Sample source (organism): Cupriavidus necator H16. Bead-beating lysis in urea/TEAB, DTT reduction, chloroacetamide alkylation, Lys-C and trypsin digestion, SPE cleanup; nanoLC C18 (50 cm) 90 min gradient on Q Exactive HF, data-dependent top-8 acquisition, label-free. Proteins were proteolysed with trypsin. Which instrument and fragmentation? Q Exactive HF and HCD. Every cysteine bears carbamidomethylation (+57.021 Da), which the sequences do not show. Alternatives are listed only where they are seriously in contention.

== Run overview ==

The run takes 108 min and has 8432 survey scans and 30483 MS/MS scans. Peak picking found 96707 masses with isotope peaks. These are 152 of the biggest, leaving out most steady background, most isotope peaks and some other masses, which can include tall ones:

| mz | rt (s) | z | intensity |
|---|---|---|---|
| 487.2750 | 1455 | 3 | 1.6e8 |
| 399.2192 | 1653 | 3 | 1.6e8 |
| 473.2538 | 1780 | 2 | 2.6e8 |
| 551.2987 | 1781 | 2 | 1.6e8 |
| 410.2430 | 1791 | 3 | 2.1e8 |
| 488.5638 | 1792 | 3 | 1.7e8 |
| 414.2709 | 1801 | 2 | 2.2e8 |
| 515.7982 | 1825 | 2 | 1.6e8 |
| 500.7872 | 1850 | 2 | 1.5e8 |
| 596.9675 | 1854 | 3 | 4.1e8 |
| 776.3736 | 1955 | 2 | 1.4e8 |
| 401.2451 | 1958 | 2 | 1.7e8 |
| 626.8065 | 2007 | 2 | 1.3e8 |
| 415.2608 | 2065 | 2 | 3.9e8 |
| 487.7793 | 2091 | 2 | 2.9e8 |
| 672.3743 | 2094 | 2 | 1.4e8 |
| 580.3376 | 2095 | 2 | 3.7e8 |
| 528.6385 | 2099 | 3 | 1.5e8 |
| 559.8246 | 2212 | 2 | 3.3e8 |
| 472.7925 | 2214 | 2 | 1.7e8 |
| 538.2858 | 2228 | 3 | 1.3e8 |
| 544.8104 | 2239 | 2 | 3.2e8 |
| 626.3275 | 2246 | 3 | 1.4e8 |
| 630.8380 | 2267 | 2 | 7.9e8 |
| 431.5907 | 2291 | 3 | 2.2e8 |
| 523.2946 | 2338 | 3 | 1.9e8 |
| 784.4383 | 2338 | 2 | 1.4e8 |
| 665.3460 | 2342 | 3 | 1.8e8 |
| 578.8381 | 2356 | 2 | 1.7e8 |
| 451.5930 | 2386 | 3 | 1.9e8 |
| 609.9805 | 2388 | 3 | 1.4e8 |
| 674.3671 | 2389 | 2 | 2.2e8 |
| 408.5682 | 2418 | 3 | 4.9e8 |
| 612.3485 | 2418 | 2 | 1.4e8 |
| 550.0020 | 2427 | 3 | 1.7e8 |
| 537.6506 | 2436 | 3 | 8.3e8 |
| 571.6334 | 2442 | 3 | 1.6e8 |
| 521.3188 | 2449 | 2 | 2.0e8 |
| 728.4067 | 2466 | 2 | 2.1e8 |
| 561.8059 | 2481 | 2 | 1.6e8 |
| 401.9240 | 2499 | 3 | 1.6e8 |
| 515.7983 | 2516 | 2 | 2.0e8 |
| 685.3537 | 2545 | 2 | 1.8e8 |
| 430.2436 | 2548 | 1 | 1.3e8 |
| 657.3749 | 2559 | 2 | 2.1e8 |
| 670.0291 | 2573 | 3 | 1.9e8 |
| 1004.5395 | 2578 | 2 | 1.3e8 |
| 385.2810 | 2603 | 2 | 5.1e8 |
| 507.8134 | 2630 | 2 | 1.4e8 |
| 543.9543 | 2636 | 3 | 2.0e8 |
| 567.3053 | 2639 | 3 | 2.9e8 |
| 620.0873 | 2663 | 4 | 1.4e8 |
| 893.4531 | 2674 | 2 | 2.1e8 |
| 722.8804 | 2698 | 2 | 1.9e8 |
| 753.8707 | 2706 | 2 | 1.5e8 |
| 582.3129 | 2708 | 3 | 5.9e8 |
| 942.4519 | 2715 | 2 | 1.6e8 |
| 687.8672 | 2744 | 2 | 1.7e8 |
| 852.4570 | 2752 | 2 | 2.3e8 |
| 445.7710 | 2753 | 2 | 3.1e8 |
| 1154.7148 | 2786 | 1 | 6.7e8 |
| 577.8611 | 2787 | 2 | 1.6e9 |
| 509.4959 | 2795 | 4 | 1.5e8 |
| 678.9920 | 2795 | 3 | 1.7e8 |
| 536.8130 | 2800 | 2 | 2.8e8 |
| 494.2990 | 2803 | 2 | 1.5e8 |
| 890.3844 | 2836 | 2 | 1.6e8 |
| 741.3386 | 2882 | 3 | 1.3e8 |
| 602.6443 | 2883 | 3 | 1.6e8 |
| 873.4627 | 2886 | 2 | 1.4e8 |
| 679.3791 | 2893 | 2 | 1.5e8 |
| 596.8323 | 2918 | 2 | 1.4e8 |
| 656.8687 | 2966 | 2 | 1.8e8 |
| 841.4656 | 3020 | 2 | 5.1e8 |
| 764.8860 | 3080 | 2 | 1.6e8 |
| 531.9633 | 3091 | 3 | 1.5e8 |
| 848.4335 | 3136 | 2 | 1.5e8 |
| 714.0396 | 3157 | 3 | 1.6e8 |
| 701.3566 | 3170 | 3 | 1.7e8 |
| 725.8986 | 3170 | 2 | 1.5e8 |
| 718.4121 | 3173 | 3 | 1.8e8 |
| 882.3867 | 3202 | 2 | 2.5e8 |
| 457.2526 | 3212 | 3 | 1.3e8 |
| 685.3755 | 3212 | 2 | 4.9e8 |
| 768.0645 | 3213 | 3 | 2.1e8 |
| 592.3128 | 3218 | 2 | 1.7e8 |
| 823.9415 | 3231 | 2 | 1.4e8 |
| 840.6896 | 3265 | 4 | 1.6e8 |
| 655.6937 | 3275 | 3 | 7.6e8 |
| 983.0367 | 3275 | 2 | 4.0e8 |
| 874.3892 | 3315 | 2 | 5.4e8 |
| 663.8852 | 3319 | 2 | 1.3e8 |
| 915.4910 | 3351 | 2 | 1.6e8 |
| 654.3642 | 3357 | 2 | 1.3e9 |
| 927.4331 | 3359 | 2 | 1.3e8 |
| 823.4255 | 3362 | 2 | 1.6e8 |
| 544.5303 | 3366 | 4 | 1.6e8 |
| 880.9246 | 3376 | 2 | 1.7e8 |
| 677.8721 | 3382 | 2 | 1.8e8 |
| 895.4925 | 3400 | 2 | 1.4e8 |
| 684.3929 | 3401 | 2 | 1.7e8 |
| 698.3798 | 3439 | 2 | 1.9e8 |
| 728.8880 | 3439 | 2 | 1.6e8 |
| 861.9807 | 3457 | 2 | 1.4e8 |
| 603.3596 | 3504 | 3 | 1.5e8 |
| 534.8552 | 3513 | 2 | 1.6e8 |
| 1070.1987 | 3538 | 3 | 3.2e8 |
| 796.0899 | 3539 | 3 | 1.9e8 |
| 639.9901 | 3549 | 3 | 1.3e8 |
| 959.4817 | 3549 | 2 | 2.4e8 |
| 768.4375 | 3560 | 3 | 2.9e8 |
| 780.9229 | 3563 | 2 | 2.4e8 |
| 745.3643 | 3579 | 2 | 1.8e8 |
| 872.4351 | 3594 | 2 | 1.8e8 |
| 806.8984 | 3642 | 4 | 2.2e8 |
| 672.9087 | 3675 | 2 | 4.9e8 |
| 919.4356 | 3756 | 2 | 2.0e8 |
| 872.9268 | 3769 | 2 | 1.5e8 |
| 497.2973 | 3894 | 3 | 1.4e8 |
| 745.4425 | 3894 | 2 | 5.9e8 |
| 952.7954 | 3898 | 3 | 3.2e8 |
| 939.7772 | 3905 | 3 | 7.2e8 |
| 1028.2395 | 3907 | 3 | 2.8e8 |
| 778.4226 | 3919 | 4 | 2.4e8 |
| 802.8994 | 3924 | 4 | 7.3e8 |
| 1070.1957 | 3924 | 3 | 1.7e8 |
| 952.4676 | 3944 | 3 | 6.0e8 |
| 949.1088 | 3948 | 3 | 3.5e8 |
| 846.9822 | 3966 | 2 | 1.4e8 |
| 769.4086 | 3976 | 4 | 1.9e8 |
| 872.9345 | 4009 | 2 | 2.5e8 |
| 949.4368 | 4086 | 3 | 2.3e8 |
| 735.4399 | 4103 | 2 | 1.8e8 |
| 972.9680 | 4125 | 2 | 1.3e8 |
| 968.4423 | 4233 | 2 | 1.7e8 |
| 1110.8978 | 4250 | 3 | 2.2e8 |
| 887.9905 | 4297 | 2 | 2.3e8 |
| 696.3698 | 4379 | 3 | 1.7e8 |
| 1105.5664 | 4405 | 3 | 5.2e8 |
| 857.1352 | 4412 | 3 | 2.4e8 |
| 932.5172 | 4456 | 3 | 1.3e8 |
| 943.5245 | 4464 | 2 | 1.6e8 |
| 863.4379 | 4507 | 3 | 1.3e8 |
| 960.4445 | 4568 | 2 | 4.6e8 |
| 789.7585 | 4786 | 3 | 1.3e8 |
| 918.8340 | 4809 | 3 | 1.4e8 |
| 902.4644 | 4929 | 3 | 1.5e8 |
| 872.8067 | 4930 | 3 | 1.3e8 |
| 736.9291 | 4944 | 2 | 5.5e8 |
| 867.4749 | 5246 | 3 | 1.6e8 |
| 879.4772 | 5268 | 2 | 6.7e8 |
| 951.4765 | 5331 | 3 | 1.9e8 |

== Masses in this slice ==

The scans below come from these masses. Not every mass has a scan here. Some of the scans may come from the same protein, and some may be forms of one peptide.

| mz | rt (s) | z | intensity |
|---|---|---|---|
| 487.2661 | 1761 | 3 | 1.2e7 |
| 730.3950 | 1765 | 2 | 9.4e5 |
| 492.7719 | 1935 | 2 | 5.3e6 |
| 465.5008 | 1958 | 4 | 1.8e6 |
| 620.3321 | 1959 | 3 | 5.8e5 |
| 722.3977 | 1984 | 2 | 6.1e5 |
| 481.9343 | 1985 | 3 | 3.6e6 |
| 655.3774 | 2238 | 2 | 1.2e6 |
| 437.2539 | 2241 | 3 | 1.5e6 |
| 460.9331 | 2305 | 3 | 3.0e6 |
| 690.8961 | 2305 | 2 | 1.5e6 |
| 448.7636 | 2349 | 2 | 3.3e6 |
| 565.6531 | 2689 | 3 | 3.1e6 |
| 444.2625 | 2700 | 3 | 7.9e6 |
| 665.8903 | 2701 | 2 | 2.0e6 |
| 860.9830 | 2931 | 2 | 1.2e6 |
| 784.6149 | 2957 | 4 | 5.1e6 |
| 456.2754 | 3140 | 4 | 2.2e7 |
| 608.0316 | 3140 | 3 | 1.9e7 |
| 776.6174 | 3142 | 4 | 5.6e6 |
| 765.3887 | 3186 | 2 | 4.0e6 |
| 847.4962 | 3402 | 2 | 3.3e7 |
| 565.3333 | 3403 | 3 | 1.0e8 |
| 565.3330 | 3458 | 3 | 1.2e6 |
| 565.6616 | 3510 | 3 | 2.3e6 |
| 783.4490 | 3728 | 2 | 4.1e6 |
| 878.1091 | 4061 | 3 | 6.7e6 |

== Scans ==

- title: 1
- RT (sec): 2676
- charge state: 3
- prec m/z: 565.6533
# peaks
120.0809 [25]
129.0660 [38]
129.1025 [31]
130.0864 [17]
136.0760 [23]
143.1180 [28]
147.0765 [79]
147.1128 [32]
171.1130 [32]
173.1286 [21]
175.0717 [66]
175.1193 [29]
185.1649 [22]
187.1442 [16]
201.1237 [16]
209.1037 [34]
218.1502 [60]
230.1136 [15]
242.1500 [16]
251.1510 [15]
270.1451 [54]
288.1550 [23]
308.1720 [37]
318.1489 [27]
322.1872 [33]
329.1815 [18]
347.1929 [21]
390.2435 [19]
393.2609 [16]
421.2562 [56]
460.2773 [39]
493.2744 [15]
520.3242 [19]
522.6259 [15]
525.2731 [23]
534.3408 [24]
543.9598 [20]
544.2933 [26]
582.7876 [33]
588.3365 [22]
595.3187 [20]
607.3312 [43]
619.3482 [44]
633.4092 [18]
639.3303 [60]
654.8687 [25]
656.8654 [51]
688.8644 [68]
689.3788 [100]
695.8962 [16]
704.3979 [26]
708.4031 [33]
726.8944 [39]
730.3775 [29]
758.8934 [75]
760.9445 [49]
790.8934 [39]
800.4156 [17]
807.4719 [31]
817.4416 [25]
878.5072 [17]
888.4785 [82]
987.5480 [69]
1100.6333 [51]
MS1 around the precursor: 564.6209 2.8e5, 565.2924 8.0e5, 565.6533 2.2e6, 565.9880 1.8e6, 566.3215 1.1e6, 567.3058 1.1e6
Best hit: SSLVAHLVAQTQLEAK (confidence 99%)
Source protein: DNA-binding protein (H16_B1248, Q0K1T6)
Ion assignments:
ion	m/z
y1	147.1128
y2	218.1502
y3	347.1929
y4	460.2773
y5	588.3365
y6	689.3788
y7	817.4416
y8	888.4785
y9	987.5480
y10	1100.6333
y11^2	619.3482
y12^2	654.8687
y13^2	704.3979
y14^2	760.9445
b2	175.0717
b3	288.1550
b6	595.3187
b7	708.4031
b8	807.4719
b9	878.5072
y1-H2O	129.1025
y1-NH3	130.0864
y2-NH3	201.1237
y3-H2O	329.1815
y7-NH3	800.4156
b3-H2O	270.1451
a2	147.0765
int. VA-CO	143.1180
int. VA	171.1130
int. AH	209.1037
int. QT	230.1136
int. QL	242.1500
int. HL	251.1510
int. VAH	308.1720
int. AHL	322.1872
int. LVAH	421.2562

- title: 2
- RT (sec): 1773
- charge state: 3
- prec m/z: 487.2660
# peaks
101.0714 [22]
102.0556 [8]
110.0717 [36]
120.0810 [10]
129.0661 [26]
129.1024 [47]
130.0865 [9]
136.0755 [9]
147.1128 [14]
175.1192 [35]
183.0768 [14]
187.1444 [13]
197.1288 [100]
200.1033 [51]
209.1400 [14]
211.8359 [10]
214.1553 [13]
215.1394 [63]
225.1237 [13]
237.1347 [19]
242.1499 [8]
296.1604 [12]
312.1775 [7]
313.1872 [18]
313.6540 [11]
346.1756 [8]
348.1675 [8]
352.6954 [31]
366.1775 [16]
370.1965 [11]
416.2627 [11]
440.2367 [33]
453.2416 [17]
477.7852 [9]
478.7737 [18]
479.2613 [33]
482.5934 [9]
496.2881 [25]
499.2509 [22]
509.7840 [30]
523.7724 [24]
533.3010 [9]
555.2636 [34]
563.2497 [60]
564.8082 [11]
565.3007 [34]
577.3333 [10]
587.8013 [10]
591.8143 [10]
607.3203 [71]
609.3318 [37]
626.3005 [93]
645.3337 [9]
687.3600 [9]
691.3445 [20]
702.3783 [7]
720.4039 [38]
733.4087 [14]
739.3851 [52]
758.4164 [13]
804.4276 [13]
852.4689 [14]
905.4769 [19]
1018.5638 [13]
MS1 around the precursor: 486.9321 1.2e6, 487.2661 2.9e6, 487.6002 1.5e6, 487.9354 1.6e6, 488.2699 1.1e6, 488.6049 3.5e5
Best hit: EIAQLTIKPGM[Oxidation]DK (confidence 95%)
Source protein: Antibiotic biosynthesis monooxygenase (H16_B1121, Q0K262)
Ion assignments:
ion	m/z
y1	147.1128
y5	563.2497
y6	691.3445
y6^2	346.1756
y7	804.4276
y8	905.4769
y8^2	453.2416
y9	1018.5638
y9^2	509.7840
y11^2	609.3318
y1-H2O	129.1024
y1-NH3	130.0865
y5-CH4SO	499.2509
y9-CH4SO^2	477.7852
y10-H2O^2	564.8082
y10-NH3^2	565.3007
y11-CH4SO^2	577.3333
b2-H2O	225.1237
b3-H2O	296.1604
a1	102.0556
a2	215.1394
int. IAQ	313.1872
immonium Q	101.0714
Probably co-isolated: HVEIQILADQHR (3+, m/z 486.93): y1 175.1192, b2 237.1347, y2 312.1775, b3 366.1775, y3 440.2367, b4 479.2613, y4 555.2636, b5 607.3203, y5 626.3005, b6 720.4039, y6 739.3851, y7 852.4689

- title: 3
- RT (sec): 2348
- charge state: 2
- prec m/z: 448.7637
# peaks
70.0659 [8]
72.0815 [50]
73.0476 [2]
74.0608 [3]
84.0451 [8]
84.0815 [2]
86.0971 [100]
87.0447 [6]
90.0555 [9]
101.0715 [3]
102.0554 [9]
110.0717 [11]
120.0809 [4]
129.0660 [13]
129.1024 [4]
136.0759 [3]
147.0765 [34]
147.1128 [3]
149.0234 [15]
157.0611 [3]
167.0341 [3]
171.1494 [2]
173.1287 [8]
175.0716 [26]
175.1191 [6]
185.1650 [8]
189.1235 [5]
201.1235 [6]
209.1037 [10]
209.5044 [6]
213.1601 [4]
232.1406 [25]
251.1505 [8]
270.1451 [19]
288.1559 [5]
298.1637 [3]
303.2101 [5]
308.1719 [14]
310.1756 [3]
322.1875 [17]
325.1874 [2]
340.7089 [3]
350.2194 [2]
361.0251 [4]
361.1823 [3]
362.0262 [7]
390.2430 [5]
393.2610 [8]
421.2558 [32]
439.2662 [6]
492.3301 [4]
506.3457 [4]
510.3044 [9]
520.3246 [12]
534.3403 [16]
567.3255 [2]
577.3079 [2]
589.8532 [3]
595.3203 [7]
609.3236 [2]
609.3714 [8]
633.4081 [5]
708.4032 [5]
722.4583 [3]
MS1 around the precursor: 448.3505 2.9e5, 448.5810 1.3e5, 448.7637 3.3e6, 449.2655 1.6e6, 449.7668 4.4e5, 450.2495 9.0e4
Relative to scan 1, the neutral mass is about 798.43 Da lighter. Shared peaks include that scan's b2, b3, b6 and b7. Moved by the same mass: scan 1's y8 to 90.0555 (y1 here), y9 to 189.1235 (y2 here).
Best hit: SSLVAHLVA (confidence 99%)
Source protein: DNA-binding protein (H16_B1248, Q0K1T6)
Ion assignments:
ion	m/z
y1	90.0555
y2	189.1235
y4	439.2662
y5	510.3044
y6	609.3714
y7	722.4583
b2	175.0716
b3	288.1559
b6	595.3203
b6^2	298.1637
b7	708.4032
y4-H2O	421.2558
b2-H2O	157.0611
b3-H2O	270.1451
b6-H2O	577.3079
a2	147.0765
a6	567.3255
int. SL-CO	173.1287
int. LV-CO	185.1650
int. SL	201.1235
int. AH	209.1037
int. LV	213.1601
int. HL	251.1505
int. VAH	308.1719
int. AHL	322.1875
int. HLV	350.2194
immonium V	72.0815
immonium L/I	86.0971
immonium H	110.0717

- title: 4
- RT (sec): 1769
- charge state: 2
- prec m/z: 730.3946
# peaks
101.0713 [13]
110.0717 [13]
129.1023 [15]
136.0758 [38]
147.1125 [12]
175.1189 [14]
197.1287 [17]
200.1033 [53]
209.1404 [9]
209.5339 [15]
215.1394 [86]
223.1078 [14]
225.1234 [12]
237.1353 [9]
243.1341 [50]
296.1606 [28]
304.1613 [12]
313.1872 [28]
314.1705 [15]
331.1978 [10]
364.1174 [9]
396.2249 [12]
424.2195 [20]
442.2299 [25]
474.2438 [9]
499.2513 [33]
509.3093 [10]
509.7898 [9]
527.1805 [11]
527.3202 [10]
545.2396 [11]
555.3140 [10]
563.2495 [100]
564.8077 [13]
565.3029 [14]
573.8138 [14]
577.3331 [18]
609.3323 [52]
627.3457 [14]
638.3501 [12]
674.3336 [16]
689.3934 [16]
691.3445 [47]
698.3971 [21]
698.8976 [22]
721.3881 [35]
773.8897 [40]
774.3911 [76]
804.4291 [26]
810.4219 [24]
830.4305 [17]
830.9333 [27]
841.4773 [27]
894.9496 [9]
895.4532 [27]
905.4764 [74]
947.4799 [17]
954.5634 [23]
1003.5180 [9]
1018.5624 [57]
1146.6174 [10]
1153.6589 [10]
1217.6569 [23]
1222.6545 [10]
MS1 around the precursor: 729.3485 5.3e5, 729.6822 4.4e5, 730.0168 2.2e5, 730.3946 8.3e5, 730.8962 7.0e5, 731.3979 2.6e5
Same neutral mass as scan 2, at another charge and at about the same time. Shared peaks include scan 2's y1, y5, y6, y7, y8, y9 and y11^2.
Best hit: EIAQLTIKPGM[Oxidation]DK (confidence 95%)
Source protein: Antibiotic biosynthesis monooxygenase (H16_B1121, Q0K262)
Ion assignments:
ion	m/z
y1	147.1125
y5	563.2495
y6	691.3445
y7	804.4291
y8	905.4764
y9	1018.5624
y10	1146.6174
y10^2	573.8138
y11	1217.6569
y11^2	609.3323
b2	243.1341
b3	314.1705
b4	442.2299
b5	555.3140
y1-H2O	129.1023
y5-CH4SO	499.2513
y5-H2O	545.2396
y6-CH4SO	627.3457
y8-CH4SO	841.4773
y9-CH4SO	954.5634
y10-H2O^2	564.8077
y10-NH3^2	565.3029
y11-CH4SO	1153.6589
y11-CH4SO^2	577.3331
b2-H2O	225.1234
b3-H2O	296.1606
b4-H2O	424.2195
b6-H2O	638.3501
a2	215.1394
a5	527.3202
precursor-CH4SO^2	698.3971
precursor-H2O^2	721.3881
int. AQ	200.1033
int. IAQ	313.1872
immonium Q	101.0713
precursor-CH4SO^2 M+1	698.8976

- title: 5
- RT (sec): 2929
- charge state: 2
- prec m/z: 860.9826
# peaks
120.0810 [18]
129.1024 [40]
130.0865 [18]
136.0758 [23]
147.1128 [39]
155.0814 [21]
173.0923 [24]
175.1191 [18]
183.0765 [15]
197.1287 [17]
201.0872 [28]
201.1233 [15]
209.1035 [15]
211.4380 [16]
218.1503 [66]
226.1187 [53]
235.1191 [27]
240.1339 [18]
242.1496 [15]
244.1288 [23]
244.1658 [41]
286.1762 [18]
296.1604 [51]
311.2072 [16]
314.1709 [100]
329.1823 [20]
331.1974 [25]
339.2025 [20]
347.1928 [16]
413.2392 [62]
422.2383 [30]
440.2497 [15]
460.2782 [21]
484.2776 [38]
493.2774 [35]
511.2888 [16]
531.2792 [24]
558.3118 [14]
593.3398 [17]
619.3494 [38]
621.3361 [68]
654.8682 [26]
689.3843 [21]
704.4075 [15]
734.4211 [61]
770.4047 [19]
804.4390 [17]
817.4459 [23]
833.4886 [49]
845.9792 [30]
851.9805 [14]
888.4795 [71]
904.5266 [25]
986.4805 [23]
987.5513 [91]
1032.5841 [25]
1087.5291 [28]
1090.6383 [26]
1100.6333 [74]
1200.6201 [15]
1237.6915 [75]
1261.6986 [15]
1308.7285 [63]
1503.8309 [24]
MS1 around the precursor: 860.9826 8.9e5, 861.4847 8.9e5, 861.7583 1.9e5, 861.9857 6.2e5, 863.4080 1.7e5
Relative to scan 1, the neutral mass is about 26.01 Da heavier. Recurring here: scan 1's y6, y7, y8, y9, y10, y11^2, y12^2 and y13^2. Moved by the same mass: that scan's b2 to 201.0872, b3 to 314.1709, b6 to 621.3361, b7 to 734.4211, b8 to 833.4886.
Best hit: [Delta:H(2)C(2)]-SSLVAHLVAQTQLEAK (confidence 90%)
Source protein: DNA-binding protein (H16_B1248, Q0K1T6)
Ion assignments:
ion	m/z
y1	147.1128
y2	218.1503
y3	347.1928
y4	460.2782
y6	689.3843
y7	817.4459
y8	888.4795
y9	987.5513
y10	1100.6333
y11	1237.6915
y11^2	619.3494
y12	1308.7285
y12^2	654.8682
y13^2	704.4075
b2	201.0872
b3	314.1709
b4	413.2392
b5	484.2776
b6	621.3361
b7	734.4211
b8	833.4886
b9	904.5266
b10	1032.5841
b12	1261.6986
b14	1503.8309
y1-H2O	129.1024
y1-NH3	130.0865
y2-NH3	201.1233
y3-H2O	329.1823
b2-H2O	183.0765
b3-H2O	296.1604
b11-H2O^2	558.3118
a2	173.0923
a3	286.1762
a6	593.3398
precursor-H2O^2	851.9805
int. AH	209.1035
int. QL	242.1496

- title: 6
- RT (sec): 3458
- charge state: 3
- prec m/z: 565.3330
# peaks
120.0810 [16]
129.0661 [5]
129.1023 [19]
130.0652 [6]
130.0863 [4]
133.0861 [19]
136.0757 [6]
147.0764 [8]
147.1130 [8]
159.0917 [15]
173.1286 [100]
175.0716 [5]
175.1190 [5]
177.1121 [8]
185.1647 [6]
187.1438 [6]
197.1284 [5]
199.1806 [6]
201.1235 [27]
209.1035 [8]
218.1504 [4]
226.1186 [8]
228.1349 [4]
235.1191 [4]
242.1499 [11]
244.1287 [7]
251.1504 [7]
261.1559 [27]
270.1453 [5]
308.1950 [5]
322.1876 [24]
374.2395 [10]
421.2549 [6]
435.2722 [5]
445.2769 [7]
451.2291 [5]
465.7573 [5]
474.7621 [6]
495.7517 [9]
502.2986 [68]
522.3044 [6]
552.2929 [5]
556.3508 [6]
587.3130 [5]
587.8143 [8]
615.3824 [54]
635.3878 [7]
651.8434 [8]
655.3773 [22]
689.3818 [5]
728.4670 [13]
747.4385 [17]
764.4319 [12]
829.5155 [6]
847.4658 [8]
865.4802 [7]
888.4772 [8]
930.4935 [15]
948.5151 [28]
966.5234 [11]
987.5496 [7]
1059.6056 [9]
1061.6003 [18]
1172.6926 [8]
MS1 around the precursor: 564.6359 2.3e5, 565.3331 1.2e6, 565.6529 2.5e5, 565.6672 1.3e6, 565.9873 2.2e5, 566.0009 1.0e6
Best hit: TVLAHLETTIIGALNK (confidence 99%)
Source protein: DNA-binding protein (H16_B1248, Q0K1T6)
Ion assignments:
ion	m/z
y1	147.1130
y2	261.1559
y3	374.2395
y4	445.2769
y5	502.2986
y6	615.3824
y6^2	308.1950
y7	728.4670
y8	829.5155
y10	1059.6056
y11	1172.6926
y12^2	655.3773
y14^2	747.4385
b2	201.1235
b5	522.3044
b6	635.3878
b7	764.4319
b8	865.4802
b9	966.5234
y1-H2O	129.1023
y1-NH3	130.0863
y2-NH3	244.1287
b8-H2O	847.4658
b9-H2O	948.5151
b9-H2O^2	474.7621
b10-H2O	1061.6003
a2	173.1286
int. GA	129.0661
int. AH	209.1035
int. LN	228.1349
int. IGA	242.1499
int. HL	251.1504
int. LAH	322.1876
int. VLAH	421.2549
int. LAHL	435.2722
int. AHLE	451.2291

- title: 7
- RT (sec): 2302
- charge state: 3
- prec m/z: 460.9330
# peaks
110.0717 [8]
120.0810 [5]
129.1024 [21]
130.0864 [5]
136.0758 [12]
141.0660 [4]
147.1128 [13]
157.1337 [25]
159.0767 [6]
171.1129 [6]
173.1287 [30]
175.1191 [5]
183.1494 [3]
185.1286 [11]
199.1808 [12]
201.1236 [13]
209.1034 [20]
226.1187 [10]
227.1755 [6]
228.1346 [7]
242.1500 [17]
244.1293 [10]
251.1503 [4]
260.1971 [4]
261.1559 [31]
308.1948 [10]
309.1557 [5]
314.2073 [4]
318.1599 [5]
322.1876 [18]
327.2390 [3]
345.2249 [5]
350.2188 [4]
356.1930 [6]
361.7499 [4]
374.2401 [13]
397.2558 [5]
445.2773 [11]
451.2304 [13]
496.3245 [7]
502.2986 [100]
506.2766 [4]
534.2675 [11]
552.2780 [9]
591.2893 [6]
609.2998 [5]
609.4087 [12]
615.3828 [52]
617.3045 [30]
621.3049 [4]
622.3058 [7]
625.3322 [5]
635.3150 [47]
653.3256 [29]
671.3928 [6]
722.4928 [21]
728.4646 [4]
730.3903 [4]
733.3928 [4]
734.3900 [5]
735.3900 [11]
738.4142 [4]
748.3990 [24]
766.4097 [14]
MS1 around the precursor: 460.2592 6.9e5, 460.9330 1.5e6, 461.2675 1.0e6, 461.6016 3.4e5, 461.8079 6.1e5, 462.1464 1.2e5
Compared with scan 6, this peptide measures about 313.20 Da lighter. Shared peaks include scan 6's y1, y2, y3, y4, y5, y6, y6^2 and y7. Moved by the same mass: that scan's b5 to 209.1034 (b2 here), b6 to 322.1876 (b3 here), b7 to 451.2304 (b4 here), b8 to 552.2780 (b5 here), b9 to 653.3256 (b6 here).
Best hit: AHLETTIIGALNK (confidence 99%)
Source protein: DNA-binding protein (H16_B1248, Q0K1T6)
Ion assignments:
ion	m/z
y1	147.1128
y2	261.1559
y3	374.2401
y4	445.2773
y5	502.2986
y6	615.3828
y6^2	308.1948
y7	728.4646
b2	209.1034
b3	322.1876
b4	451.2304
b4^2	226.1187
b5	552.2780
b6	653.3256
b7	766.4097
y1-H2O	129.1024
y1-NH3	130.0864
y2-NH3	244.1293
b5-H2O	534.2675
b6-H2O	635.3150
b6-H2O^2	318.1599
b7-H2O	748.3990
a6	625.3322
a7	738.4142
int. AL-CO	157.1337
int. IG	171.1129
int. AL	185.1286
int. II-CO	199.1808
int. II	227.1755
int. LN	228.1346
int. IGA	242.1500
int. HL	251.1503
int. GALN	356.1930
immonium H	110.0717

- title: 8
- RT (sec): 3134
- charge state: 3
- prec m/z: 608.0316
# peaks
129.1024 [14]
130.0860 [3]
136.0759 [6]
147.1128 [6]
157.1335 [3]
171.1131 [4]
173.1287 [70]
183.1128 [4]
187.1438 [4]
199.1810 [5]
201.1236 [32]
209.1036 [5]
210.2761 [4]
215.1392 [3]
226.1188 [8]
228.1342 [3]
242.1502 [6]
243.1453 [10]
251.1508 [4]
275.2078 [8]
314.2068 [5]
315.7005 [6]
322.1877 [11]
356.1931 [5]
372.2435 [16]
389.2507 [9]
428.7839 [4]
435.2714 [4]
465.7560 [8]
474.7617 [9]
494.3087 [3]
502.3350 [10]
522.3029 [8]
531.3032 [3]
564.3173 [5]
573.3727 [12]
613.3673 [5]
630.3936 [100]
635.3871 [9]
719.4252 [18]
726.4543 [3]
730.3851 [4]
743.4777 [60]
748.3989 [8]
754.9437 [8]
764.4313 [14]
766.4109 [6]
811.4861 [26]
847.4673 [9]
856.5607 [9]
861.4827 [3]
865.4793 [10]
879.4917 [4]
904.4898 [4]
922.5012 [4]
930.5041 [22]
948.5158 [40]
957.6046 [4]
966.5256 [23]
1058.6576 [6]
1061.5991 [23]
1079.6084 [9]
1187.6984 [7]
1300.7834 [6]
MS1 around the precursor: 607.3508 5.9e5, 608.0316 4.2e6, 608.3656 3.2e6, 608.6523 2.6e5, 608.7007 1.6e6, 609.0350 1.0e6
Against scan 6, this peptide measures about 128.10 Da heavier. Recurring here: that scan's b2, b5, b6, b7, b8, b9 and y1. Moved by the same mass: that scan's y2 to 389.2507 (y3 here), y3 to 502.3350 (y4 here), y4 to 573.3727 (y5 here), y5 to 630.3936 (y6 here), y6 to 743.4777 (y7 here).
Best hit: TVLAHLETTIIGALNKK (confidence 99%)
Source protein: DNA-binding protein (H16_B1248, Q0K1T6)
Ion assignments:
ion	m/z
y1	147.1128
y2	275.2078
y3	389.2507
y4	502.3350
y5	573.3727
y6	630.3936
y6^2	315.7005
y7	743.4777
y7^2	372.2435
y8	856.5607
y8^2	428.7839
y9	957.6046
y10	1058.6576
y11	1187.6984
y12	1300.7834
y13^2	719.4252
y14^2	754.9437
y15^2	811.4861
b2	201.1236
b3	314.2068
b5	522.3029
b6	635.3871
b7	764.4313
b8	865.4793
b9	966.5256
b10	1079.6084
y1-H2O	129.1024
y1-NH3	130.0860
y6-NH3	613.3673
y7-NH3	726.4543
b2-H2O	183.1128
b8-H2O	847.4673
b9-H2O	948.5158
b9-H2O^2	474.7617
b10-H2O	1061.5991
b10-H2O^2	531.3032
a2	173.1287
a5	494.3087
int. IG	171.1131
int. TI-CO	187.1438
int. AH	209.1036
int. TI	215.1392
int. LN	228.1342
int. IGA	242.1502
int. NK	243.1453
int. HL	251.1508
int. LAH	322.1877
int. GALN	356.1931
int. LAHL	435.2714

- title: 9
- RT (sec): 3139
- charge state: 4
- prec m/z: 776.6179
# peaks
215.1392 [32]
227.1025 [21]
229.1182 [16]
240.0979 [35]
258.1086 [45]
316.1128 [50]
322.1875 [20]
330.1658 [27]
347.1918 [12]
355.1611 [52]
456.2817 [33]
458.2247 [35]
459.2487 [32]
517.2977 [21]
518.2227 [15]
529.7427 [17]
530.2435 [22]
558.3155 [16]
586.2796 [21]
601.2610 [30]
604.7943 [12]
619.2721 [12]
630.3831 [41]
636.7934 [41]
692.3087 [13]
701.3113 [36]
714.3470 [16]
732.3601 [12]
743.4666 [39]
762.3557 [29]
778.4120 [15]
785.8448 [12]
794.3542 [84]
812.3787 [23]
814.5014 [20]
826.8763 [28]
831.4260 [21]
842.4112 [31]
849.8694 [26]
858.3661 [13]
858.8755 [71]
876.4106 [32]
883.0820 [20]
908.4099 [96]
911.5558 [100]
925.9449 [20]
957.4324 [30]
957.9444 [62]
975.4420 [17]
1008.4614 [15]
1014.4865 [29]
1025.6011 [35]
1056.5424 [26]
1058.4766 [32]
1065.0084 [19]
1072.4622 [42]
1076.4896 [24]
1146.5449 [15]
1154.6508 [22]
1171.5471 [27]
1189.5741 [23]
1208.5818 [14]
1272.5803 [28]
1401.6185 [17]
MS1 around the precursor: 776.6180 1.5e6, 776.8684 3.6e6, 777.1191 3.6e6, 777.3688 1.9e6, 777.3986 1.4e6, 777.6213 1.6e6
Best hit: SIEQPEQYTLVVEWETVDDHM[Oxidation]VHFR (confidence 99%)
Source protein: Antibiotic biosynthesis monooxygenase (H16_B1121, Q0K262)
Ion assignments:
ion	m/z
y2	322.1875
y3	459.2487
y4	558.3155
y6	842.4112
y7	957.4324
y8	1072.4622
y10	1272.5803
y10^2	636.7934
y11	1401.6185
y11^2	701.3113
y12^2	794.3542
y13^2	858.8755
y14^2	908.4099
y15^2	957.9444
y16^2	1014.4865
y17^2	1065.0084
y18^2	1146.5449
b3	330.1658
b4	458.2247
b7	812.3787
b8	975.4420
b9	1076.4896
b10	1189.5741
y6-CH4SO	778.4120
y8-CH4SO	1008.4614
y10-CH4SO	1208.5818
y10-CH4SO^2	604.7943
y11-H2O^2	692.3087
y12-CH4SO^2	762.3557
y12-NH3^2	785.8448
y13-CH4SO^2	826.8763
y13-H2O^2	849.8694
y14-CH4SO^2	876.4106
y15-CH4SO^2	925.9449
b9-H2O	1058.4766
int. TL	215.1392
int. PE	227.1025
int. VE	229.1182
int. EQ-H2O	240.0979
int. EQ	258.1086
int. EQP	355.1611
int. PEQY	518.2227
int. PEQYT	619.2721
int. PEQYTL	732.3601

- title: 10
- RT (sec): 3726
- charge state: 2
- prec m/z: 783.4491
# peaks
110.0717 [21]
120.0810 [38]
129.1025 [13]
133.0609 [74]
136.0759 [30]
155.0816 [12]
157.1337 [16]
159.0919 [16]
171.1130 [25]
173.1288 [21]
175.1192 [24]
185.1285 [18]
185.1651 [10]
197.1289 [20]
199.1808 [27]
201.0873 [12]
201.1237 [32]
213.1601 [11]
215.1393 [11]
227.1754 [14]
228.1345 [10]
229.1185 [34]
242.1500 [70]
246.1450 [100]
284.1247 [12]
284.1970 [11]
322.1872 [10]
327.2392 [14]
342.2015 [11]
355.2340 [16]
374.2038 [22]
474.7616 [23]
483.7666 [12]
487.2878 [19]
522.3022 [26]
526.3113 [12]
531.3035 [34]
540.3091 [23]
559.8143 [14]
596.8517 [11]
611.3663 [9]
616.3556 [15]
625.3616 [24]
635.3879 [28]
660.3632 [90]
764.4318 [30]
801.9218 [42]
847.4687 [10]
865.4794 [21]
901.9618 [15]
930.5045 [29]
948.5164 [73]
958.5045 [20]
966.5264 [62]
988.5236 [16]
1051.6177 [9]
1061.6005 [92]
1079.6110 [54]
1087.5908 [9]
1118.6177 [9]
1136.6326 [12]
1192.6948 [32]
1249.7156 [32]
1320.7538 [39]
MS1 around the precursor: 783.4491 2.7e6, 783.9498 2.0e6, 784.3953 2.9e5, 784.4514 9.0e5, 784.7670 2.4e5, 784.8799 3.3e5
Compared with scan 6, this peptide measures about 128.09 Da lighter. Recurring here: that scan's b2, b5, b6, b7, b8 and b9. Shifted by that mass: scan 6's y2 to 133.0609 (y1 here), y3 to 246.1450 (y2 here), y5 to 374.2038 (y4 here), y6 to 487.2878 (y5 here).
Best hit: TVLAHLETTIIGALN (confidence 99%)
Source protein: DNA-binding protein (H16_B1248, Q0K1T6)
Ion assignments:
ion	m/z
y1	133.0609
y2	246.1450
y4	374.2038
y5	487.2878
b2	201.1237
b5	522.3022
b6	635.3879
b7	764.4318
b8	865.4794
b9	966.5264
b9^2	483.7666
b10	1079.6110
b10^2	540.3091
b11	1192.6948
b11^2	596.8517
b12	1249.7156
b12^2	625.3616
b13	1320.7538
y2-H2O	228.1345
y2-NH3	229.1185
b8-H2O	847.4687
b9-H2O	948.5164
b9-H2O^2	474.7616
b10-H2O	1061.6005
b10-H2O^2	531.3035
b12-H2O^2	616.3556
a2	173.1288
a10	1051.6177
int. LA-CO	157.1337
int. IG	171.1130
int. LA	185.1285
int. VL-CO	185.1651
int. TI-H2O	197.1289
int. II-CO	199.1808
int. VL	213.1601
int. TI	215.1393
int. II	227.1754
int. IGA	242.1500
int. VLA	284.1970
int. LAH	322.1872
int. IIGA	355.2340
immonium H	110.0717

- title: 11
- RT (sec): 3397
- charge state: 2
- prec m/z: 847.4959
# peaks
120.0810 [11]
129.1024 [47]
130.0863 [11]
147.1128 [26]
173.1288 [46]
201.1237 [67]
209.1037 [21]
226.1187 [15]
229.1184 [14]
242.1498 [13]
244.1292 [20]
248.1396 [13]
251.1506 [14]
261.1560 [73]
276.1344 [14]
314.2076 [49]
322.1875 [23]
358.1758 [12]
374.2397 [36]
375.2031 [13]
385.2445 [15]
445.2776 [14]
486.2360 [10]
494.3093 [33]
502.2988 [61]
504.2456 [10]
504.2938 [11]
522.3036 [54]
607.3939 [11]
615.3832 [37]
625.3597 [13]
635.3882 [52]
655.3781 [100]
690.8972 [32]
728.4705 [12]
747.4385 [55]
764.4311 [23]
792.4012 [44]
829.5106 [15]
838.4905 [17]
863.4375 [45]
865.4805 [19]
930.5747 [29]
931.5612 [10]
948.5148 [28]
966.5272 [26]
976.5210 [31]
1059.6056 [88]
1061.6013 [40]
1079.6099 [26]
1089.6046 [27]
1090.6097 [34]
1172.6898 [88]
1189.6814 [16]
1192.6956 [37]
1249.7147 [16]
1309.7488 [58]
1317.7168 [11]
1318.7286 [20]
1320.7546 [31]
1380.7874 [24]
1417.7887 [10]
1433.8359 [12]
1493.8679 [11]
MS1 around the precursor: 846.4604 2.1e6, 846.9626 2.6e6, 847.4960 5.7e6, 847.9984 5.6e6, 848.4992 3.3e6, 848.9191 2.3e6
Same neutral mass as scan 6, in a different charge state. Shared peaks include scan 6's y5, y6, y7, y8, y10, y11, y12^2 and y14^2.
Best hit: TVLAHLETTIIGALNK (confidence 99%)
Source protein: DNA-binding protein (H16_B1248, Q0K1T6)
Ion assignments:
ion	m/z
y1	147.1128
y2	261.1560
y3	374.2397
y4	445.2776
y5	502.2988
y6	615.3832
y7	728.4705
y8	829.5106
y10	1059.6056
y11	1172.6898
y12	1309.7488
y12^2	655.3781
y13	1380.7874
y13^2	690.8972
y14	1493.8679
y14^2	747.4385
b2	201.1237
b3	314.2076
b4	385.2445
b5	522.3036
b6	635.3882
b7	764.4311
b8	865.4805
b9	966.5272
b10	1079.6099
b11	1192.6956
b12	1249.7147
b12^2	625.3597
b13	1320.7546
b14	1433.8359
y1-H2O	129.1024
y1-NH3	130.0863
y2-NH3	244.1292
b5-H2O	504.2938
b9-H2O	948.5148
b10-H2O	1061.6013
a2	173.1288
a5	494.3093
a6	607.3939
precursor-H2O^2	838.4905
int. AH	209.1037
int. IGA	242.1498
int. HL	251.1506
int. LAH	322.1875
Probably co-isolated: QFVEVLIAPSFSAGAR (2+, m/z 846.46): b2 276.1344, b3 375.2031, b4 504.2456, y8 792.4012, y9 863.4375, y10 976.5210, y11 1089.6046, y13 1317.7168

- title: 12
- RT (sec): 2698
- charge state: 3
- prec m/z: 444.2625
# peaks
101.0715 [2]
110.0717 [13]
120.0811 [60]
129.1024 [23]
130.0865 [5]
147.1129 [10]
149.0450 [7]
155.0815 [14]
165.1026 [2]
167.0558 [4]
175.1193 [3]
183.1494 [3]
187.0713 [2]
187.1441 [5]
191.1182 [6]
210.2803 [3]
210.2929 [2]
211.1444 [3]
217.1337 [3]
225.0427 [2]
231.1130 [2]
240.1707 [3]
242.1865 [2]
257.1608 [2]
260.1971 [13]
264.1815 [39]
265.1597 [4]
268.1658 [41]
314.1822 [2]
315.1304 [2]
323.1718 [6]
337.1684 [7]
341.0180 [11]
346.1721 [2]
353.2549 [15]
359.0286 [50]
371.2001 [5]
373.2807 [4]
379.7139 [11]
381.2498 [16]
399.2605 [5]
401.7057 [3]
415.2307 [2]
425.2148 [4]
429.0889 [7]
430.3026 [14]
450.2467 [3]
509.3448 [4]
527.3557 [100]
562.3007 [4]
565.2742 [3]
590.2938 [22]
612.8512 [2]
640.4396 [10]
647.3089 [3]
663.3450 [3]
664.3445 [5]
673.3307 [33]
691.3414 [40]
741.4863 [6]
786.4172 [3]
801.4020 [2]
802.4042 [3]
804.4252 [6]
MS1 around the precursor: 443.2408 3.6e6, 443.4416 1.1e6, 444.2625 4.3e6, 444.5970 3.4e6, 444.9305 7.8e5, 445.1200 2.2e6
Best hit: KGAGEFTLPGLLK (confidence 99%)
Source protein: DNA-binding protein (H16_B1248, Q0K1T6)
Ion assignments:
ion	m/z
y1	147.1129
y2	260.1971
y3	373.2807
y3^2	187.1441
y4	430.3026
y5	527.3557
y5^2	264.1815
y6	640.4396
y7	741.4863
b3	257.1608
b4	314.1822
b6	590.2938
b7	691.3414
b7^2	346.1721
b8	804.4252
y1-H2O	129.1024
y1-NH3	130.0865
y2-H2O	242.1865
b3-H2O^2	120.0811
b5-H2O	425.2148
b7-H2O	673.3307
b7-H2O^2	337.1684
b8-H2O	786.4172
a6	562.3007
a7	663.3450
int. PG	155.0815
int. LP-CO	183.1494
int. GE	187.0713
int. LP	211.1444
int. LPG	268.1658
int. GAGE	315.1304
int. LPGL	381.2498
Probably co-isolated: AFQMHPFKPLVLHVDFQR (5+, m/z 442.84): y1 175.1193, y3 450.2467, y4 565.2742, y5 664.3445, y6 801.4020

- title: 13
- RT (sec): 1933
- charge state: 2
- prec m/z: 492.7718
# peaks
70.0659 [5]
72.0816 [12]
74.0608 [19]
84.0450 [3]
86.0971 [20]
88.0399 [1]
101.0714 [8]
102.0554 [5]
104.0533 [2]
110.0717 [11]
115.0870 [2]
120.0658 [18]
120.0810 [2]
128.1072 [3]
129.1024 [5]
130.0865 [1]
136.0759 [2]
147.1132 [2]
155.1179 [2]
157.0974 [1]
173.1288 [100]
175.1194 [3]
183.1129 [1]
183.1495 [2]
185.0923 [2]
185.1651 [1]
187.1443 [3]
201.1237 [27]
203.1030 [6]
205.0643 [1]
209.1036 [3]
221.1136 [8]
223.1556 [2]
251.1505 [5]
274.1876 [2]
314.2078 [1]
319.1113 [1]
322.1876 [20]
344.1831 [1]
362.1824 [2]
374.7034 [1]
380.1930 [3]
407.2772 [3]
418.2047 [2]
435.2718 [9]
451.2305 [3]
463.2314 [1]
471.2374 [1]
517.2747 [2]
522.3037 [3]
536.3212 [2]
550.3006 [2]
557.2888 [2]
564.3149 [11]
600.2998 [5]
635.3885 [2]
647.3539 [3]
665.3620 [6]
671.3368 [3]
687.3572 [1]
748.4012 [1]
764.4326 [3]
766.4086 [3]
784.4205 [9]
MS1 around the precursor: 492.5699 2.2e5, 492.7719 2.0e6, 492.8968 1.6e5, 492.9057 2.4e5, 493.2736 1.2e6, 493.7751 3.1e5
Against scan 10, this peptide measures about 581.35 Da lighter. Recurring here: that scan's b2, b5, b6 and b7.
Best hit: TVLAHLETT (confidence 99%)
Source protein: DNA-binding protein (H16_B1248, Q0K1T6)
Ion assignments:
ion	m/z
y1	120.0658
y2	221.1136
y5	600.2998
y6	671.3368
y7	784.4205
b2	201.1237
b3	314.2078
b5	522.3037
b6	635.3885
b7	764.4326
y1-H2O	102.0554
y2-H2O	203.1030
y7-H2O	766.4086
b2-H2O	183.1129
a1	74.0608
a2	173.1288
int. AH	209.1036
int. HL-CO	223.1556
int. HL	251.1505
int. LAH	322.1876
int. LET	344.1831
int. HLE-H2O	362.1824
int. HLE	380.1930
int. LAHL	435.2718
int. AHLE	451.2305
immonium V	72.0816
immonium E-H2O	84.0450
immonium L/I	86.0971
immonium H	110.0717

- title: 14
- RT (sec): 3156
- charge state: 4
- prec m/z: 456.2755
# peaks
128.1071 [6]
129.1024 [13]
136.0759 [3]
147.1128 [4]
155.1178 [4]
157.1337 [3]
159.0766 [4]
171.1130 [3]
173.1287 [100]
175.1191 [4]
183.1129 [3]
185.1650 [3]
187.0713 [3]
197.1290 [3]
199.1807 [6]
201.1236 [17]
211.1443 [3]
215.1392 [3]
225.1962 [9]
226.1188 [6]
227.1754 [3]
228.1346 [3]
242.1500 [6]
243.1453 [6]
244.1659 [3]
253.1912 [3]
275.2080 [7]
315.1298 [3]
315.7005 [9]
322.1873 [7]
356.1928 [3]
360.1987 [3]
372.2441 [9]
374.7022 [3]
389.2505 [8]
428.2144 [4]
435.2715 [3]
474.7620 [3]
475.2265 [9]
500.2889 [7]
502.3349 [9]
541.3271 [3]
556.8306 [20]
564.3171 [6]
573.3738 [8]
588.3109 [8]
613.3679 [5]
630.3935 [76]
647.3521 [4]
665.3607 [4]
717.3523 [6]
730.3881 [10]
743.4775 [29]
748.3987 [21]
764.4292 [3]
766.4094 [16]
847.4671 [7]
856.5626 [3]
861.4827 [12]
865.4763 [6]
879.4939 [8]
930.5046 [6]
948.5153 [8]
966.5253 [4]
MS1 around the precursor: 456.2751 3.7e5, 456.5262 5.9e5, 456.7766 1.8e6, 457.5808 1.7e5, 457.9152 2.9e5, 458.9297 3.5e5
Same neutral mass as scan 8, in a different charge state and at about the same time. Recurring here: scan 8's y3, y4, y5, y6, y6^2, y7, y7^2 and y8.
Best hit: TVLAHLETTIIGALNKK (confidence 99%)
Source protein: DNA-binding protein (H16_B1248, Q0K1T6)
Ion assignments:
ion	m/z
y1	147.1128
y2	275.2080
y3	389.2505
y4	502.3349
y5	573.3738
y6	630.3935
y6^2	315.7005
y7	743.4775
y7^2	372.2441
y8	856.5626
y15^3	541.3271
b2	201.1236
b7	764.4292
b8	865.4763
b9	966.5253
y1-H2O	129.1024
y6-NH3	613.3679
b2-H2O	183.1129
b8-H2O	847.4671
b9-H2O	948.5153
b9-H2O^2	474.7620
a2	173.1287
int. IG	171.1130
int. TI-H2O	197.1290
int. II-CO	199.1807
int. TI	215.1392
int. II	227.1754
int. LN	228.1346
int. IGA	242.1500
int. NK	243.1453
int. LAH	322.1873
int. GALN	356.1928
int. LAHL	435.2715

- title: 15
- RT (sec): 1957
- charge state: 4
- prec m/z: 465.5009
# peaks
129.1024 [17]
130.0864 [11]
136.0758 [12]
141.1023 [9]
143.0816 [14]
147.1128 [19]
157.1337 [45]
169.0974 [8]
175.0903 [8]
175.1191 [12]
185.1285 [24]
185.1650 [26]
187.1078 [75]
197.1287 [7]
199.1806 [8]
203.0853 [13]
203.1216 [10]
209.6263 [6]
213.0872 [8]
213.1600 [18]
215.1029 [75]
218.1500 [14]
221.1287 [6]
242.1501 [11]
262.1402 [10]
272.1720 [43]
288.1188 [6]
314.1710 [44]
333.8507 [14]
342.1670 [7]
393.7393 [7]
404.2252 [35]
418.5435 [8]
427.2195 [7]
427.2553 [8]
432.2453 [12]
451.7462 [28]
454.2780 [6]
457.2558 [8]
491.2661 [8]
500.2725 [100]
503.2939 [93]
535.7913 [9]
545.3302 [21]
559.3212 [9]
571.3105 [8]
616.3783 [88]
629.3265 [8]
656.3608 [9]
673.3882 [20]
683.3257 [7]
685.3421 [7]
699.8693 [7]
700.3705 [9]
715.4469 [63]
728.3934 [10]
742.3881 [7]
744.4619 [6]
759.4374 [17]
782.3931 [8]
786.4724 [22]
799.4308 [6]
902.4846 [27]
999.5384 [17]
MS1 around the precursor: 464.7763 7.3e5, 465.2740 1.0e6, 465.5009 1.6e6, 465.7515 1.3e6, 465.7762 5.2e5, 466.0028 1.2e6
Best hit: ALVGETFAAPPDVHHVAK (confidence 90%)
Source protein: Antibiotic biosynthesis monooxygenase (H16_B1121, Q0K262)
Ion assignments:
ion	m/z
y1	147.1128
y2	218.1500
y4	454.2780
y8	902.4846
y8^2	451.7462
y9	999.5384
y9^2	500.2725
y9^3	333.8507
y10^2	535.7913
b2	185.1285
b6	571.3105
y1-H2O	129.1024
y1-NH3	130.0864
y9-H2O^2	491.2661
b7-H2O	700.3705
a2	157.1337
int. GET	288.1188
int. PPDVHH	683.3257
int. PDVHHV	685.3421
Probably co-isolated: AALQLAVDK (2+, m/z 464.78): b2 143.0816, y2 262.1402, y4 432.2453, y5 545.3302, y6 673.3882, y7 786.4724

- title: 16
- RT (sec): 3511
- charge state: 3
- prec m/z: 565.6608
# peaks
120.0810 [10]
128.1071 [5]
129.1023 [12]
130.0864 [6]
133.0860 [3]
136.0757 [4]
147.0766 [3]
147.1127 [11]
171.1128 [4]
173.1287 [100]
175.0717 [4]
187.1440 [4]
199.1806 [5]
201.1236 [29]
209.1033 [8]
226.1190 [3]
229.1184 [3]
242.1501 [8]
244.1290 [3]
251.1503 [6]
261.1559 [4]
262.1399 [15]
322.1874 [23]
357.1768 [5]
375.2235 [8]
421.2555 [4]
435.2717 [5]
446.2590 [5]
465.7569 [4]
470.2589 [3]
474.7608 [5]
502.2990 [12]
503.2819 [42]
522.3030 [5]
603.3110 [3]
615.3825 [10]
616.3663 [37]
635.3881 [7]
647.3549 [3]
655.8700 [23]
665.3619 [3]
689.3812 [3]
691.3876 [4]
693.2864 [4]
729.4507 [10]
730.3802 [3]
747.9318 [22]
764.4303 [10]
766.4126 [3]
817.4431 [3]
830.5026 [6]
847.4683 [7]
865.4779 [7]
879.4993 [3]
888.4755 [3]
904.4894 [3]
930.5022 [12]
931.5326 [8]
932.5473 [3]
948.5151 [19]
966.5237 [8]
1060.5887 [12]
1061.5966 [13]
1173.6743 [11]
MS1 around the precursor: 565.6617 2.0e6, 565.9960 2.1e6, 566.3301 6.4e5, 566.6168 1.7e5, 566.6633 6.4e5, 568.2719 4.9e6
Relative to scan 11, the neutral mass is about 0.98 Da heavier. Recurring here: that scan's b2, b5, b6, b7, b8, b9 and y1. Shifted by that mass: that scan's y2 to 262.1399, y3 to 375.2235, y4 to 446.2590, y5 to 503.2819, y6 to 616.3663.
Best hit: TVLAHLETTIIGALN[Deamidated]K (confidence 98%)
Source protein: DNA-binding protein (H16_B1248, Q0K1T6)
Ion assignments:
ion	m/z
y1	147.1127
y2	262.1399
y3	375.2235
y4	446.2590
y5	503.2819
y6	616.3663
y7	729.4507
y8	830.5026
y10	1060.5887
y11	1173.6743
y12^2	655.8700
y13^2	691.3876
y14^2	747.9318
b2	201.1236
b5	522.3030
b6	635.3881
b7	764.4303
b8	865.4779
b9	966.5237
y1-H2O	129.1023
y1-NH3	130.0864
y2-H2O	244.1290
y12-NH3^2	647.3549
b8-H2O	847.4683
b9-H2O	948.5151
b9-H2O^2	474.7608
b10-H2O	1061.5966
a2	173.1287
int. IG	171.1128
int. AH	209.1033
int. LN[Deamidated]	229.1184
int. IGA	242.1501
int. HL	251.1503
int. LAH	322.1874
int. GALN[Deamidated]	357.1768
int. VLAH	421.2555
int. LAHL	435.2717

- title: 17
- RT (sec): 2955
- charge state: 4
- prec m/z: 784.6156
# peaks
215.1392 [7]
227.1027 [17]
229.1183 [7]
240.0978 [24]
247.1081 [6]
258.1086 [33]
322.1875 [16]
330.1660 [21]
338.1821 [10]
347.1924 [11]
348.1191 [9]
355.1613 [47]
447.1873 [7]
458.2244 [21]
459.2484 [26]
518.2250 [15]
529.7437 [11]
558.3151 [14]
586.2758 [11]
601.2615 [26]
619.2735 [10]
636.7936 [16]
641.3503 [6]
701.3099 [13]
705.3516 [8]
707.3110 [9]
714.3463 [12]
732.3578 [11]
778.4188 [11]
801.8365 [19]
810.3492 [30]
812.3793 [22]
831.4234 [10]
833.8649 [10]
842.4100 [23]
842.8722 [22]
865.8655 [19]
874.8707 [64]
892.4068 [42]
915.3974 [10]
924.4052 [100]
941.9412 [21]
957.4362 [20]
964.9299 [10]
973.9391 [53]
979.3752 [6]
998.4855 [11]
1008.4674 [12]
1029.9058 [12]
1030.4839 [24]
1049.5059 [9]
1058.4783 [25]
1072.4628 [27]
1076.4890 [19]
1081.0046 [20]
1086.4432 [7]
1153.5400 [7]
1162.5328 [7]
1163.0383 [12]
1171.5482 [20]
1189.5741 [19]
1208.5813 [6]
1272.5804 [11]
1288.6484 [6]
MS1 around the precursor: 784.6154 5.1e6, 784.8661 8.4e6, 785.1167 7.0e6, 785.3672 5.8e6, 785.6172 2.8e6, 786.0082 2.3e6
Against scan 9, the neutral mass is about 31.99 Da heavier. The peaks in common include that scan's y3, y4, y6, y7, y8, y10, y10^2 and y11^2. Shifted by that mass, divided by the ion's charge: scan 9's y12^2 to 810.3492, y13^2 to 874.8707, y14^2 to 924.4052, y15^2 to 973.9391, y16^2 to 1030.4839.
Best hit: SIEQPEQYTLVVEW[Dioxidation]ETVDDHM[Oxidation]VHFR (confidence 90%)
Source protein: Antibiotic biosynthesis monooxygenase (H16_B1121, Q0K262)
Ion assignments:
ion	m/z
y2	322.1875
y3	459.2484
y4	558.3151
y5	705.3516
y6	842.4100
y7	957.4362
y8	1072.4628
y10	1272.5804
y10^2	636.7936
y11^2	701.3099
y12^2	810.3492
y13^2	874.8707
y14^2	924.4052
y15^2	973.9391
y16^2	1030.4839
y17^2	1081.0046
y18^2	1162.5328
b3	330.1660
b4	458.2244
b7	812.3793
b9	1076.4890
b10	1189.5741
b11	1288.6484
y5-CH4SO	641.3503
y8-CH4SO	1008.4674
y10-CH4SO	1208.5813
y12-NH3^2	801.8365
y13-CH4SO^2	842.8722
y13-H2O^2	865.8655
y14-CH4SO^2	892.4068
y14-H2O^2	915.3974
y15-CH4SO^2	941.9412
y15-H2O^2	964.9299
y16-CH4SO^2	998.4855
b9-H2O	1058.4783
int. TL	215.1392
int. PE	227.1027
int. VE	229.1183
int. EQ-H2O	240.0978
int. EQ	258.1086
int. EW[Dioxidation]	348.1191
int. EQP	355.1613
int. VEW[Dioxidation]	447.1873
int. PEQY	518.2250
int. PEQYT	619.2735
int. PEQYTL	732.3578
y18^2 M+1	1163.0383

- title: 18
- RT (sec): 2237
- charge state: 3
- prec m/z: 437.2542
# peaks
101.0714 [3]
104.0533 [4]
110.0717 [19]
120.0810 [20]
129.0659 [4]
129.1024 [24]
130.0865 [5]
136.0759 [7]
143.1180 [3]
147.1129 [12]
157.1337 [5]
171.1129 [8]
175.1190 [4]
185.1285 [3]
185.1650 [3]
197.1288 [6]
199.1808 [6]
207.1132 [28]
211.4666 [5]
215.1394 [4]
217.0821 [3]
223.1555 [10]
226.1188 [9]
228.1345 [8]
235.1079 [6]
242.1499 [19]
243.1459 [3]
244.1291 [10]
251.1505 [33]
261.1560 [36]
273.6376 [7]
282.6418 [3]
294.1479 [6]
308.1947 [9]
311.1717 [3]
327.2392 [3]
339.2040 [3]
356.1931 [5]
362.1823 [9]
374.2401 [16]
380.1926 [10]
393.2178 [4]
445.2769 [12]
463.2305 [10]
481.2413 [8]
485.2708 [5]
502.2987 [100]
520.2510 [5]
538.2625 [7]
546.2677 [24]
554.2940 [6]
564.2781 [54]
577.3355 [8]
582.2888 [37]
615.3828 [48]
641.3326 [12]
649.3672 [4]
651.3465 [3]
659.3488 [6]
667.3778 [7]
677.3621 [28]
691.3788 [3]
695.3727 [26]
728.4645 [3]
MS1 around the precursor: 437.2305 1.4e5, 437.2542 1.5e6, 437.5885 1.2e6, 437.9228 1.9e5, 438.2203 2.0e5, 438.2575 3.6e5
Compared with scan 7, the neutral mass is about 71.04 Da lighter. Recurring here: scan 7's y1, y2, y3, y4, y5, y6, y6^2 and y7. Shifted by that mass: that scan's b3 to 251.1505 (b2 here), b4 to 380.1926 (b3 here), b5 to 481.2413 (b4 here), b6 to 582.2888 (b5 here), b7 to 695.3727 (b6 here).
Best hit: HLETTIIGALNK (confidence 99%)
Source protein: DNA-binding protein (H16_B1248, Q0K1T6)
Ion assignments:
ion	m/z
y1	147.1129
y2	261.1560
y3	374.2401
y4	445.2769
y5	502.2987
y6	615.3828
y6^2	308.1947
y7	728.4645
b2	251.1505
b3	380.1926
b4	481.2413
b5	582.2888
b6	695.3727
y1-H2O	129.1024
y1-NH3	130.0865
y2-H2O	243.1459
y2-NH3	244.1291
y5-NH3	485.2708
b3-H2O	362.1823
b4-H2O	463.2305
b5-H2O	564.2781
b5-H2O^2	282.6418
b6-H2O	677.3621
a2	223.1555
a5	554.2940
a6	667.3778
int. GA-CO	101.0714
int. GA	129.0659
int. IG-CO	143.1180
int. AL-CO	157.1337
int. IG	171.1129
int. AL	185.1285
int. TI-H2O	197.1288
int. TI	215.1394
int. LN	228.1345
int. IGA	242.1499
int. GALN	356.1931
immonium H	110.0717

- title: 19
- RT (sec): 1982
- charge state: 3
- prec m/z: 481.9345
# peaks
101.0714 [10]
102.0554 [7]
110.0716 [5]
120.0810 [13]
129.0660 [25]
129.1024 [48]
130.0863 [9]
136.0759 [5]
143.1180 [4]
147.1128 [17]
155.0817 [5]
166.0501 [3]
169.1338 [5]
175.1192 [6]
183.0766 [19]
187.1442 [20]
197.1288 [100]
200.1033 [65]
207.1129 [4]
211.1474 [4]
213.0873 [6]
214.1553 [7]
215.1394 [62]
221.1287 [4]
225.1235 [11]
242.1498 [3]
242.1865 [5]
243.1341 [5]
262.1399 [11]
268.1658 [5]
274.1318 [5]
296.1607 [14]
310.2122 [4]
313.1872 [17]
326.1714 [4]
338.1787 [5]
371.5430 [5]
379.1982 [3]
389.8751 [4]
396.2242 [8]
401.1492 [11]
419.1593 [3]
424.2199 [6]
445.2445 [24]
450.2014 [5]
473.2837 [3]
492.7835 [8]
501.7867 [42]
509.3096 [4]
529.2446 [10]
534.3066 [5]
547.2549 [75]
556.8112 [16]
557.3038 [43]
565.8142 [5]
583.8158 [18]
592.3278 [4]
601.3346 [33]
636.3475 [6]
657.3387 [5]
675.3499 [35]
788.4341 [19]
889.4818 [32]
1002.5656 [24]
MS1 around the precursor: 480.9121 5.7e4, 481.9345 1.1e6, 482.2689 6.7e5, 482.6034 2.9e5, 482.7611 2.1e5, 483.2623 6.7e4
Compared with scan 4, this peptide measures about 15.99 Da lighter. The peaks in common include that scan's b2 and y1. Shifted by that mass: that scan's y5 to 547.2549, y6 to 675.3499, y7 to 788.4341, y8 to 889.4818, y9 to 1002.5656.
Best hit: EIAQLTIKPGMDK (confidence 95%)
Source protein: Antibiotic biosynthesis monooxygenase (H16_B1121, Q0K262)
Ion assignments:
ion	m/z
y1	147.1128
y2	262.1399
y4	450.2014
y5	547.2549
y5^2	274.1318
y6	675.3499
y6^2	338.1787
y7	788.4341
y8	889.4818
y8^2	445.2445
y9	1002.5656
y9^2	501.7867
y10^2	565.8142
y11^2	601.3346
b2	243.1341
y1-H2O	129.1024
y1-NH3	130.0863
y5-H2O	529.2446
y6-H2O	657.3387
y9-H2O^2	492.7835
y10-H2O^2	556.8112
y10-NH3^2	557.3038
y11-H2O^2	592.3278
b2-H2O	225.1235
b3-H2O	296.1607
b4-H2O	424.2199
a1	102.0554
a2	215.1394
int. PG	155.0817
int. AQ	200.1033
int. QL-CO	214.1553
int. QL	242.1498
int. IK	242.1865
int. IAQ	313.1872
int. PGMD	401.1492
immonium Q	101.0714

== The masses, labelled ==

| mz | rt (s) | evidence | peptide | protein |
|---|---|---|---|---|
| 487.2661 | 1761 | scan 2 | EIAQLTIKPGM[Oxidation]DK | Antibiotic biosynthesis monooxygenase (Q0K262) |
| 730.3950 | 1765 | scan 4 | EIAQLTIKPGM[Oxidation]DK | Antibiotic biosynthesis monooxygenase (Q0K262) |
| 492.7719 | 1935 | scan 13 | TVLAHLETT | DNA-binding protein (Q0K1T6) |
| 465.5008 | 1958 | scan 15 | ALVGETFAAPPDVHHVAK | Antibiotic biosynthesis monooxygenase (Q0K262) |
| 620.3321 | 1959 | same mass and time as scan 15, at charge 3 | ALVGETFAAPPDVHHVAK | Antibiotic biosynthesis monooxygenase (Q0K262) |
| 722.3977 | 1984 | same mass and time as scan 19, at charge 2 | EIAQLTIKPGMDK | Antibiotic biosynthesis monooxygenase (Q0K262) |
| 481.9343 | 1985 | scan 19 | EIAQLTIKPGMDK | Antibiotic biosynthesis monooxygenase (Q0K262) |
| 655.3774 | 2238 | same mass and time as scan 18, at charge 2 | HLETTIIGALNK | DNA-binding protein (Q0K1T6) |
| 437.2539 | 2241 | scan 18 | HLETTIIGALNK | DNA-binding protein (Q0K1T6) |
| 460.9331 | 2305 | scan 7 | AHLETTIIGALNK | DNA-binding protein (Q0K1T6) |
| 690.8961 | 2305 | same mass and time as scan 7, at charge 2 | AHLETTIIGALNK | DNA-binding protein (Q0K1T6) |
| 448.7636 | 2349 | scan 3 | SSLVAHLVA | DNA-binding protein (Q0K1T6) |
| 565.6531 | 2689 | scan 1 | SSLVAHLVAQTQLEAK | DNA-binding protein (Q0K1T6) |
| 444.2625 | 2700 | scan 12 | KGAGEFTLPGLLK | DNA-binding protein (Q0K1T6) |
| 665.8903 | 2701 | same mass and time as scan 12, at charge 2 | KGAGEFTLPGLLK | DNA-binding protein (Q0K1T6) |
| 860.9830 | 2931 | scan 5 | [Delta:H(2)C(2)]-SSLVAHLVAQTQLEAK | DNA-binding protein (Q0K1T6) |
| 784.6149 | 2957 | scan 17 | SIEQPEQYTLVVEW[Dioxidation]ETVDDHM[Oxidation]VHFR | Antibiotic biosynthesis monooxygenase (Q0K262) |
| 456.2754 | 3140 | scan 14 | TVLAHLETTIIGALNKK | DNA-binding protein (Q0K1T6) |
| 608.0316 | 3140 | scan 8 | TVLAHLETTIIGALNKK | DNA-binding protein (Q0K1T6) |
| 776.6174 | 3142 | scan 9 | SIEQPEQYTLVVEWETVDDHM[Oxidation]VHFR | Antibiotic biosynthesis monooxygenase (Q0K262) |
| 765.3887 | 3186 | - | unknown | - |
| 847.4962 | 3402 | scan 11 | TVLAHLETTIIGALNK | DNA-binding protein (Q0K1T6) |
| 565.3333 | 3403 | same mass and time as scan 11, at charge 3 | TVLAHLETTIIGALNK | DNA-binding protein (Q0K1T6) |
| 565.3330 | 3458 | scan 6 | TVLAHLETTIIGALNK | DNA-binding protein (Q0K1T6) |
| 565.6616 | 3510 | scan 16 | TVLAHLETTIIGALN[Deamidated]K | DNA-binding protein (Q0K1T6) |
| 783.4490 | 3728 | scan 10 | TVLAHLETTIIGALN | DNA-binding protein (Q0K1T6) |
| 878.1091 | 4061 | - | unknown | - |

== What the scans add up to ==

- Scans 1, 3, 5, 6, 7, 8, 10, 11, 12, 13, 14, 16 and 18: 9 peptides of DNA-binding protein (H16_B1248, Q0K1T6). These scans cover residues 58-73 and 77-105 of its 152 residues.
- Scans 2, 4, 9, 15, 17 and 19: 3 peptides of Antibiotic biosynthesis monooxygenase (H16_B1121, Q0K262). These scans cover residues 4-16, 43-67 and 77-94 of its 96 residues.